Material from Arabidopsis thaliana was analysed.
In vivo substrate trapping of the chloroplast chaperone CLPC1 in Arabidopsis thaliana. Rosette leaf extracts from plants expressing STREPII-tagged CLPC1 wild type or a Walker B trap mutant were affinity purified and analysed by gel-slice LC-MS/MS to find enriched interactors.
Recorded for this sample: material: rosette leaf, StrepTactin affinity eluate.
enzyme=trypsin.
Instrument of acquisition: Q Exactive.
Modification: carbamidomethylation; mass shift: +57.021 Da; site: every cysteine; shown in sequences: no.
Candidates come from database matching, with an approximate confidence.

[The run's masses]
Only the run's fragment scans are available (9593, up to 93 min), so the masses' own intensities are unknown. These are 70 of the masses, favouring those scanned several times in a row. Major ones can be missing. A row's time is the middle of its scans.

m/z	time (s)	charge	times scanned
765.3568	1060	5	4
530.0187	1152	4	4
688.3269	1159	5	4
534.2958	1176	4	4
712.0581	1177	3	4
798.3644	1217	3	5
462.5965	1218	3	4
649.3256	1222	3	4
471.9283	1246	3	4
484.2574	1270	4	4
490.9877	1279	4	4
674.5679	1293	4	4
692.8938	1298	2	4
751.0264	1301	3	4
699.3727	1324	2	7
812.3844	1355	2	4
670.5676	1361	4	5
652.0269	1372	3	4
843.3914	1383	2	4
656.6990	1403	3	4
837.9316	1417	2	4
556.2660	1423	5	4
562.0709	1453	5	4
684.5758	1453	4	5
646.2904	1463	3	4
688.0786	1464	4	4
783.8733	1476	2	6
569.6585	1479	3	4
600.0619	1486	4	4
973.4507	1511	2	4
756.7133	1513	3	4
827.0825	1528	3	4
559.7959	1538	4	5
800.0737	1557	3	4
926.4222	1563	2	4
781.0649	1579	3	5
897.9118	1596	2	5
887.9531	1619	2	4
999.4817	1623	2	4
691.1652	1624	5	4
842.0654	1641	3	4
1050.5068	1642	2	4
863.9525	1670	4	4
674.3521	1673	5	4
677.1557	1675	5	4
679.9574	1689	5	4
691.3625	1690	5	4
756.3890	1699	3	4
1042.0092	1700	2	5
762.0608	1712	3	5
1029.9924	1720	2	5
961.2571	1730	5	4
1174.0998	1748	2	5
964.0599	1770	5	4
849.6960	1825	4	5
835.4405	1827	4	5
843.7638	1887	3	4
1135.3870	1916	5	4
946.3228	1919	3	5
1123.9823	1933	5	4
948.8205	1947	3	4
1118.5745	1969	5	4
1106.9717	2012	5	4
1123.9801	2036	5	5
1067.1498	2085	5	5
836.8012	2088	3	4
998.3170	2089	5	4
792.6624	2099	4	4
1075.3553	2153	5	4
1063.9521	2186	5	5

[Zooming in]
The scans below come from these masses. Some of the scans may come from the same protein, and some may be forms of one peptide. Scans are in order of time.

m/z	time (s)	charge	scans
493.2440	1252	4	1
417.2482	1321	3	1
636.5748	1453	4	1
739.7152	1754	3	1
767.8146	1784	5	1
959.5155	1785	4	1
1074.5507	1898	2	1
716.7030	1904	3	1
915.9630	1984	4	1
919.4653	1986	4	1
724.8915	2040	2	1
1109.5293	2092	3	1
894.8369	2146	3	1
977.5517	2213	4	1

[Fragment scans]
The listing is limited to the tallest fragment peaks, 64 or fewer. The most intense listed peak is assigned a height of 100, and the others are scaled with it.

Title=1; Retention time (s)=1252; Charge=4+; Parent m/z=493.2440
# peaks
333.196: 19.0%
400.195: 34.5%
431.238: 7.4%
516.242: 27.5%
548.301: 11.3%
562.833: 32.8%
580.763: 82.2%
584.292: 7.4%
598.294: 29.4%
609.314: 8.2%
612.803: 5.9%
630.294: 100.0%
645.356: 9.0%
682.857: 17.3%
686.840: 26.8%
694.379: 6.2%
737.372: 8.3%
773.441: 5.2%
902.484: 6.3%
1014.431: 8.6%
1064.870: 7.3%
Explained peaks:
mz,ion
516.242,y7 2+
580.763,y8 2+
630.294,y9 2+
686.840,y10 2+
737.372,y11 2+
400.195,b4
598.294,b6
Best match: RGEGPTLVECETYRFR, probability 90%

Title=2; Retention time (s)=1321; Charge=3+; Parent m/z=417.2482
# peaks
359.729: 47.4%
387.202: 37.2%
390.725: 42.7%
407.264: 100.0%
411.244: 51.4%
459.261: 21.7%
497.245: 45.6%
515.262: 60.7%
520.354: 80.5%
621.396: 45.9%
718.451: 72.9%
Explained peaks:
mz,ion
407.264,y3
520.354,y4
621.396,y5
718.451,y6
359.729,y6 2+
387.202,b3-NH3
515.262,b4-NH3
411.244,parent-H2O 3+
459.261,PTIF internal
Best match: QFKQPTIFLK, probability 90%

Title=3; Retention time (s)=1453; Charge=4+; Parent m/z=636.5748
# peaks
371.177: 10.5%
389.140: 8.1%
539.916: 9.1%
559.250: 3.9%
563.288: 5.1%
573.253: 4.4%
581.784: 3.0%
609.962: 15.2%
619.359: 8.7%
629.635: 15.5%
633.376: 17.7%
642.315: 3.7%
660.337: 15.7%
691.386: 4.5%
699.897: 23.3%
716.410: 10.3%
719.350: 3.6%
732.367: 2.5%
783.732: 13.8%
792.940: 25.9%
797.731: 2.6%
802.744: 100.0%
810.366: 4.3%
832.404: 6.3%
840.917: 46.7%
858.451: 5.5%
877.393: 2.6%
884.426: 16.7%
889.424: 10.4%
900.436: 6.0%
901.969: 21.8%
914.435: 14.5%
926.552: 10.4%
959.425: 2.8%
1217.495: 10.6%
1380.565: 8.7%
Explained peaks:
mz,ion
619.359,y5
716.410,y6
926.552,y8
699.897,y12 2+
792.940,y13 2+
858.451,y14 2+
901.969,y15 2+
783.732,y19 3+
802.744,y20 3+
371.177,b6 2+
959.425,b8
573.253,b9 2+
539.916,b13 3+
914.435,b15 2+
609.962,b15 3+
642.315,b16 3+
691.386,y12-NH3 2+
810.366,b7-H2O
Best match: HGFRQDSMWQTSRPLPPFSIR, probability 90%

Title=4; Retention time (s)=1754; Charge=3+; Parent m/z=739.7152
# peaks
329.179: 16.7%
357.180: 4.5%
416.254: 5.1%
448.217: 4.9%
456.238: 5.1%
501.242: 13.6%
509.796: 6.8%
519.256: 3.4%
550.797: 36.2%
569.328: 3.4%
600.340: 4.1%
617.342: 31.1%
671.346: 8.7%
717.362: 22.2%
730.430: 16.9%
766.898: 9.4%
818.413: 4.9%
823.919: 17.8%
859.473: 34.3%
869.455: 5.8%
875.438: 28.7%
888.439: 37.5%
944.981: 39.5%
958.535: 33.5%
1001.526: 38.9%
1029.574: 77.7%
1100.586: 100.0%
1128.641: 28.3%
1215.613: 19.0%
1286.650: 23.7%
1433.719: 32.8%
Explained peaks:
mz,ion
501.242,y5
671.346,y7
818.413,y8
875.438,y9
1100.586,y11
550.797,y11 2+
1215.613,y12
1286.650,y13
1433.719,y14
717.362,y14 2+
766.898,y15 2+
823.919,y16 2+
888.439,y17 2+
944.981,y18 2+
1001.526,y19 2+
329.179,b3
357.180,LEN internal
Best match: SQLLENVFADPKGFGIGPDGR, probability 99%
Another precursor seems to contribute: GSGFVAVEIPFTPR/2 at m/z 738.90, with b5 448.217, b6 519.256, y5 617.342, y6 730.430, y7 859.473, y8 958.535, y9 1029.574, y10 1128.641

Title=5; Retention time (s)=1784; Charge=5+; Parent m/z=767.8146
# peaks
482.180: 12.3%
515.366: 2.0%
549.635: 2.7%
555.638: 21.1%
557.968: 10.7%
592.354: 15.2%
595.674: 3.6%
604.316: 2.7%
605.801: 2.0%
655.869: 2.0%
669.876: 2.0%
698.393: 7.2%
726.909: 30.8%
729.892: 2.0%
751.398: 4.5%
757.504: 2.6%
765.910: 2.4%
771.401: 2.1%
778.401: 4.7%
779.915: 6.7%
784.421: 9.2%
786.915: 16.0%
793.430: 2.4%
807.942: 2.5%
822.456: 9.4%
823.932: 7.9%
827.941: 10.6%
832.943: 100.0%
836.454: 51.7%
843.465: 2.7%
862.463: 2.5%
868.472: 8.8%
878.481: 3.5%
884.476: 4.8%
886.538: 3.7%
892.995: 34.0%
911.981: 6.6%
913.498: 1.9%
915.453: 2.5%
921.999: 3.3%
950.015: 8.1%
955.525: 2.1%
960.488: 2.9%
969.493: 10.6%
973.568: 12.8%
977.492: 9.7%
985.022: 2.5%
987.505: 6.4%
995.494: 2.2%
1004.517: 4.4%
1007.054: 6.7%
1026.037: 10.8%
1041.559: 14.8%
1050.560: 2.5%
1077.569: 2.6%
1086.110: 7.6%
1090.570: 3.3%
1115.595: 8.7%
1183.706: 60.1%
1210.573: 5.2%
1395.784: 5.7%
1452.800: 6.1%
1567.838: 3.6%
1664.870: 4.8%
Explained peaks:
mz,ion
515.366,y4
757.504,y6
886.538,y7
973.568,y8
1183.706,y10
592.354,y10 2+
1395.784,y12
698.393,y12 2+
1452.800,y13
726.909,y13 2+
1567.838,y14
784.421,y14 2+
1664.870,y15
832.943,y15 2+
555.638,y15 3+
868.472,y16 2+
911.981,y17 2+
969.493,y18 2+
1026.037,y19 2+
604.316,b6
987.505,b10
1115.595,b11
729.892,b14 2+
786.915,b15 2+
836.454,b16 2+
557.968,b16 3+
892.995,b17 2+
595.674,b17 3+
1007.054,b19 2+
1050.560,b20 2+
823.932,y15-H2O 2+
960.488,y18-H2O 2+
778.401,b15-NH3 2+
827.941,b16-NH3 2+
884.476,b17-NH3 2+
1041.559,b20-H2O 2+
1077.569,b21-NH3 2+
Best match: IGYGGRPQSAKPVFNVILDSAPDGPDPLSEELKLVR, probability 99%

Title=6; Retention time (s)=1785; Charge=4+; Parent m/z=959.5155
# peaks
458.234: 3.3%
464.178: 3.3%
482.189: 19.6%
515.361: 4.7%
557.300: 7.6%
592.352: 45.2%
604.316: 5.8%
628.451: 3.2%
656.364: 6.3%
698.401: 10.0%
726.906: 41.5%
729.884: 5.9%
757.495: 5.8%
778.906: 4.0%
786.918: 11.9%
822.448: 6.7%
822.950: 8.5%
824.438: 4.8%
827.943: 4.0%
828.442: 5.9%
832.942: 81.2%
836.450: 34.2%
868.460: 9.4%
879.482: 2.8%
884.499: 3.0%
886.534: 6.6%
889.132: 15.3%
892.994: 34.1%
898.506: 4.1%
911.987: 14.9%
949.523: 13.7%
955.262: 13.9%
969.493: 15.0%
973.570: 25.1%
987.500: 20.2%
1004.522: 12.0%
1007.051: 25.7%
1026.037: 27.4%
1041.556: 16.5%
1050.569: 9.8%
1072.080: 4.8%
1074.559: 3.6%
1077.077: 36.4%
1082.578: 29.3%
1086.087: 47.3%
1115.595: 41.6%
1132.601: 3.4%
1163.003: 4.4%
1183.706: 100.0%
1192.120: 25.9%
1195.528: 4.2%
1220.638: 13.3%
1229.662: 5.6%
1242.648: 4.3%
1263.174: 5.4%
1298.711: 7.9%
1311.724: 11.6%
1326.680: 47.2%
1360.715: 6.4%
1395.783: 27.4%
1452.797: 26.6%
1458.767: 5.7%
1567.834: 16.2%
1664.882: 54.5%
The same neutral mass as scan 5, in a different charge state and at about the same time. Recurring here: that scan's y13 2+, y14, y15, y15 2+, y16 2+, y17 2+, y18 2+ and y19 2+.
Explained peaks:
mz,ion
515.361,y4
628.451,y5
757.495,y6
886.534,y7
973.570,y8
1183.706,y10
592.352,y10 2+
1298.711,y11
1395.783,y12
698.401,y12 2+
1452.797,y13
726.906,y13 2+
1567.834,y14
1664.882,y15
832.942,y15 2+
868.460,y16 2+
911.987,y17 2+
969.493,y18 2+
1026.037,y19 2+
1082.578,y20 2+
1360.715,y25 2+
604.316,b6
987.500,b10
1115.595,b11
1311.724,b13
656.364,b13 2+
1458.767,b14
729.884,b14 2+
786.918,b15 2+
836.450,b16 2+
892.994,b17 2+
949.523,b18 2+
1007.051,b19 2+
1050.569,b20 2+
1086.087,b21 2+
1192.120,b23 2+
1220.638,b24 2+
1326.680,b26 2+
824.438,y15-NH3 2+
827.943,b16-NH3 2+
1041.556,b20-H2O 2+
1077.077,b21-H2O 2+
955.262,parent-NH3 4+
482.189,PDGPD internal
828.442,b16-NH3 2+ isotope
Best match: IGYGGRPQSAKPVFNVILDSAPDGPDPLSEELKLVR, probability 99%

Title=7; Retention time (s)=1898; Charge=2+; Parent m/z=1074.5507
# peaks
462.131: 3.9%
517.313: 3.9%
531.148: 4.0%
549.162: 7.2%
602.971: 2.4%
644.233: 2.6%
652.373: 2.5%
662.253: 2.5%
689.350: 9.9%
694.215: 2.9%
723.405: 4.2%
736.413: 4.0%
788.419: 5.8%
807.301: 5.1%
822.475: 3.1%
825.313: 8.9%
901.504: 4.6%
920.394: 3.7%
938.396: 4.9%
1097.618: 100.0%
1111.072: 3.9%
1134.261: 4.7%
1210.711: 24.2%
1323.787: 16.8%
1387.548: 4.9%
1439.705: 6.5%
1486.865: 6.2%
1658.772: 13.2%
Explained peaks: none
Best match: none found

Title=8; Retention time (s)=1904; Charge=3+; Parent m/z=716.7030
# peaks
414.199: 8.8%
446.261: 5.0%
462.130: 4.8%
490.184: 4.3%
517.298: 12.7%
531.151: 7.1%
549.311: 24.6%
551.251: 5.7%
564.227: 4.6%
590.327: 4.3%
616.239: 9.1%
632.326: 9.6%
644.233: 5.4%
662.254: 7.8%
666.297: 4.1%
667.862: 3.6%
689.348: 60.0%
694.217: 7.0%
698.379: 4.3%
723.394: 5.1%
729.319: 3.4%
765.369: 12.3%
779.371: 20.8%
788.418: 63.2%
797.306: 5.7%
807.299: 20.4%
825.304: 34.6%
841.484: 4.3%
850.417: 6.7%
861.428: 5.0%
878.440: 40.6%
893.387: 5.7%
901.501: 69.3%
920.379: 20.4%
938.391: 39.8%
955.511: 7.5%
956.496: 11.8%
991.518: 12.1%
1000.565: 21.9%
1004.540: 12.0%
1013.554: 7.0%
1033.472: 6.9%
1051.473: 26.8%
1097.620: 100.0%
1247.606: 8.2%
Explained peaks: none
Best match: unassigned

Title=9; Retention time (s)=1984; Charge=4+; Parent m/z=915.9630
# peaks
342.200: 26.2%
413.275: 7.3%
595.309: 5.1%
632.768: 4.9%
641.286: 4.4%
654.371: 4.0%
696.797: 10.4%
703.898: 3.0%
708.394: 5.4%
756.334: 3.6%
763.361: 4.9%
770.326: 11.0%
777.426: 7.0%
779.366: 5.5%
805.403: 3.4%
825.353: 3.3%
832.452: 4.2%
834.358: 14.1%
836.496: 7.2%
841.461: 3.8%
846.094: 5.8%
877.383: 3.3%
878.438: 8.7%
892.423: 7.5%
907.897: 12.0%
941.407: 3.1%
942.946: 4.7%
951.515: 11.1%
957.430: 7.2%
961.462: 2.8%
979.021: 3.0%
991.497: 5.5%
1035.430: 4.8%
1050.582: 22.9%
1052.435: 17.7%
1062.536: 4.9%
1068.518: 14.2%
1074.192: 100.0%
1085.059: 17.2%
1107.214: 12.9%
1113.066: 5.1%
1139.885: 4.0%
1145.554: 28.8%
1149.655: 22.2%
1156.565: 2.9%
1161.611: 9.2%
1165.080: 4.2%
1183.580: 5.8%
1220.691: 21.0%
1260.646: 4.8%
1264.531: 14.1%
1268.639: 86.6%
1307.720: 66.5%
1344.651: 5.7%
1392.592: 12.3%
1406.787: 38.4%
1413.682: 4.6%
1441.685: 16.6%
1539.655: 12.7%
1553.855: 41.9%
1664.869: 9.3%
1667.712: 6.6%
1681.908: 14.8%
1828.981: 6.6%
Explained peaks:
mz,ion
595.309,y5
708.394,y6
951.515,y8
1050.582,y9
1149.655,y10
1220.691,y11
1307.720,y12
654.371,y12 2+
1406.787,y13
703.898,y13 2+
1553.855,y14
777.426,y14 2+
1681.908,y15
841.461,y15 2+
1828.981,y16
979.021,y17 2+
1085.059,y19 2+
1165.080,y20 2+
1344.651,y23 2+
1441.685,y25 2+
961.462,y25 3+
1074.192,y28 3+
1107.214,y29 3+
1145.554,y30 3+
342.200,b3
836.496,b8
832.452,y15-H2O 2+
1156.565,y20-NH3 2+
Best match: LLDVPLQGHTEECPDQFQFVSAVVDKLGYEVK, probability 99%

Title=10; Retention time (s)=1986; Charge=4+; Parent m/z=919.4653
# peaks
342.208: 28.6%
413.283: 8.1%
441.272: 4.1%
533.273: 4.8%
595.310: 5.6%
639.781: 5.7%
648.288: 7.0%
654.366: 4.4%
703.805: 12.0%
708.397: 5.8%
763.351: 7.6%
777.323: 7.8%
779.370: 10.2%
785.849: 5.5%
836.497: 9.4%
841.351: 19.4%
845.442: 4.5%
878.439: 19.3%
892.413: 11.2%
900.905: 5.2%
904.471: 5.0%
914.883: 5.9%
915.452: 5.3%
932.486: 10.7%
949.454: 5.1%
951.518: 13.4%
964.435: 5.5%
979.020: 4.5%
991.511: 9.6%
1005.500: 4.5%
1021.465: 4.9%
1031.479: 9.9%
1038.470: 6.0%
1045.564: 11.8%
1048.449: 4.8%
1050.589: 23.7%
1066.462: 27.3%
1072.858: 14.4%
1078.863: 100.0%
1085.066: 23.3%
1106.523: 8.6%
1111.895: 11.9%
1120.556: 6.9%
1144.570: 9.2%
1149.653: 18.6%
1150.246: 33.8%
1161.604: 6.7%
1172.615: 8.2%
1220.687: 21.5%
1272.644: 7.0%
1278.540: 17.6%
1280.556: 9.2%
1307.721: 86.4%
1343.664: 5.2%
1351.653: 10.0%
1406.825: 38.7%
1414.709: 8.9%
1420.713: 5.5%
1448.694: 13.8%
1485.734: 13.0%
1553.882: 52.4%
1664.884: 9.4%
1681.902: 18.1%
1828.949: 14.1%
Explained peaks:
mz,ion
595.310,y5
708.397,y6
951.518,y8
1050.589,y9
1149.653,y10
1220.687,y11
1307.721,y12
654.366,y12 2+
1553.882,y14
1681.902,y15
979.020,y17 2+
1085.066,y19 2+
1351.653,y23 2+
1448.694,y25 2+
1078.863,y28 3+
1111.895,y29 3+
1150.246,y30 3+
342.208,b3
441.272,b4
836.497,b8
1664.884,y15-NH3
Best match: LLDVPLQGHTE(+14.02)ECPDQFQFVSAVVDKLGYEVK, probability 45%; LLDVPLQGHTEE(+14.02)CPDQFQFVSAVVDKLGYEVK, probability 45%; another sequence or form, probability 10%
The site of the modification is ambiguous.

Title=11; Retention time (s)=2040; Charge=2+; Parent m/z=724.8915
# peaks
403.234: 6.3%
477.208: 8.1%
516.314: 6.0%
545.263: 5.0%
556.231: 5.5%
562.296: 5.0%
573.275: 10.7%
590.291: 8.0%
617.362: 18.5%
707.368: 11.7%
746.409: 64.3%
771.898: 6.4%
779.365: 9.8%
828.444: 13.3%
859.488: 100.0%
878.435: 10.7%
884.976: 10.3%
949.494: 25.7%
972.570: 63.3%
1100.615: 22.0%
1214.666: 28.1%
Explained peaks:
mz,ion
403.234,y3
516.314,y4
617.362,y5
746.409,y6
859.488,y7
972.570,y8
1100.615,y9
1214.666,y10
477.208,b4
590.291,b5
573.275,b5-NH3
562.296,a5
Best match: SFNQLIETLIDR, probability 99%

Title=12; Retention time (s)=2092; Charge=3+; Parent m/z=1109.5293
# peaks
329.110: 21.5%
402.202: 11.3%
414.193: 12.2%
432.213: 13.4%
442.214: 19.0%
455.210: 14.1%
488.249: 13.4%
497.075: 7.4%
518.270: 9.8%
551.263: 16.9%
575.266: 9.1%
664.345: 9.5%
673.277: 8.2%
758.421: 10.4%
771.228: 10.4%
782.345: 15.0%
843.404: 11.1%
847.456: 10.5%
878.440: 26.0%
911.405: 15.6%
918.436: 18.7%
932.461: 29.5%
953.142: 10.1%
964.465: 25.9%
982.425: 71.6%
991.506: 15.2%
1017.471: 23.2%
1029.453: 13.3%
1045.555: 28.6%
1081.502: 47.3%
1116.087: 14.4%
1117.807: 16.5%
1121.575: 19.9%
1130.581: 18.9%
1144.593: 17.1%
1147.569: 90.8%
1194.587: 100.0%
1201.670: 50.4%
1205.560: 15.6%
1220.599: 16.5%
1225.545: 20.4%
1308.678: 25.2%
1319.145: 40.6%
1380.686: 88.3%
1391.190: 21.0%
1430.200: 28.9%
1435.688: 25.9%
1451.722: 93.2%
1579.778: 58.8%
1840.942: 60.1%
Explained peaks:
mz,ion
782.345,y6
911.405,y7
982.425,y8
1081.502,y9
1194.587,y10
1380.686,y12
1451.722,y13
1579.778,y14
1147.569,y20 2+
918.436,y8-CH4SO
1130.581,y10-CH4SO
329.110,b4-H2O
673.277,b8-H2O
Best match: DGSSISGSGLGDPDLEFLQASVLVAETSM(+15.99)HYK, probability 90%

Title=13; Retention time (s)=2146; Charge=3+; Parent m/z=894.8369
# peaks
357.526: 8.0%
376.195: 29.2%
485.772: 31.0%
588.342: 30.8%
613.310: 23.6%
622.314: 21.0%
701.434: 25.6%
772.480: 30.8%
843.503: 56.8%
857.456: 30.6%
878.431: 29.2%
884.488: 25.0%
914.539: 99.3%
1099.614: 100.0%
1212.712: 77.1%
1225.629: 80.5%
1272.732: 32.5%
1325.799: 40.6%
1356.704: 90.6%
Explained peaks:
mz,ion
376.195,y3
588.342,y5
701.434,y6
772.480,y7
843.503,y8
914.539,y9
1099.614,y11
1212.712,y12
1325.799,y13
857.456,b9
485.772,b10 2+
622.314,b13 2+
1356.704,b14
884.488,b18 2+
1225.629,b13-H2O
613.310,b13-H2O 2+
Best match: RVLSGESGAIADSLILNAAAALLVSNR picked at isotope +1, probability 90%

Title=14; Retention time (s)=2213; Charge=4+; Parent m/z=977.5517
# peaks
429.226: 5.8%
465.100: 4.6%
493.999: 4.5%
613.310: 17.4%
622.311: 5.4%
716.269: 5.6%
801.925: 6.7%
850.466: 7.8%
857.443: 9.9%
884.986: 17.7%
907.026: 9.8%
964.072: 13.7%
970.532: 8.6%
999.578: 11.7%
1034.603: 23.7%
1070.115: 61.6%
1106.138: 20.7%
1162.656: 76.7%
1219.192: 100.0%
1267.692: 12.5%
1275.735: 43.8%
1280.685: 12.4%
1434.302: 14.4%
Explained peaks:
mz,ion
850.466,y16 2+
907.026,y17 2+
1034.603,y20 2+
1070.115,y21 2+
1162.656,y23 2+
1219.192,y24 2+
1275.735,y25 2+
857.443,b9
429.226,b9 2+
970.532,b10
622.311,b13 2+
613.310,b13-H2O 2+
Best match: RVLSGESGAIADSLILNAAAALLVSNRVQTLAEGVTVAR picked at isotope +1, probability 90%

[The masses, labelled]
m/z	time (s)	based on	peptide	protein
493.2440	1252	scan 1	RGEGPTLVECETYRFR	Pyruvate dehydrogenase E1 component subunit alpha (A0A7G2DRX4)
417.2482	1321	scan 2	QFKQPTIFLK	Wound-responsive family protein (Q8GWL4)
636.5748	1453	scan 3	HGFRQDSMWQTSRPLPPFSIR	Wound-responsive family protein (Q8GWL4)
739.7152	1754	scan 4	SQLLENVFADPKGFGIGPDGR	Pyruvate dehydrogenase E1 component subunit alpha (A0A7G2DRX4)
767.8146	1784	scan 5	IGYGGRPQSAKPVFNVILDSAPDGPDPLSEELKLVR	Wound-responsive family protein (Q8GWL4)
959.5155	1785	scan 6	IGYGGRPQSAKPVFNVILDSAPDGPDPLSEELKLVR	Wound-responsive family protein (Q8GWL4)
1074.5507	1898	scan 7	unknown	-
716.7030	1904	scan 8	unknown	-
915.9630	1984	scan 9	LLDVPLQGHTEECPDQFQFVSAVVDKLGYEVK	Wound-responsive family protein (Q8GWL4)
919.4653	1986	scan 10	LLDVPLQGHTE(+14.02)ECPDQFQFVSAVVDKLGYEVK (site uncertain)	Wound-responsive family protein (Q8GWL4)
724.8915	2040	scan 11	SFNQLIETLIDR	PAT1
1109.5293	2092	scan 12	DGSSISGSGLGDPDLEFLQASVLVAETSM(+15.99)HYK	Wound-responsive family protein (Q8GWL4)
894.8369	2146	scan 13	RVLSGESGAIADSLILNAAAALLVSNR picked at isotope +1	PAT1
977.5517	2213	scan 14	RVLSGESGAIADSLILNAAAALLVSNRVQTLAEGVTVAR picked at isotope +1	PAT1

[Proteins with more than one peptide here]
- Scans 1 and 4: 2 peptides of Pyruvate dehydrogenase E1 component subunit alpha (AT9943_LOCUS7, A0A7G2DRX4). These scans cover residues 418-433 and 503-523 of its 835 residues.
- Scans 2, 3, 5, 6, 9, 10 and 12: 5 peptides of Wound-responsive family protein (At5g66050, Q8GWL4). These scans cover residues 67-98, 102-122, 140-149, 170-201 and 262-297 of its 340 residues.
- Scans 11, 13 and 14: 3 peptides of Anthranilate phosphoribosyltransferase, chloroplastic (PAT1, Q02166). These scans cover residues 107-118 and 380-418 of its 444 residues.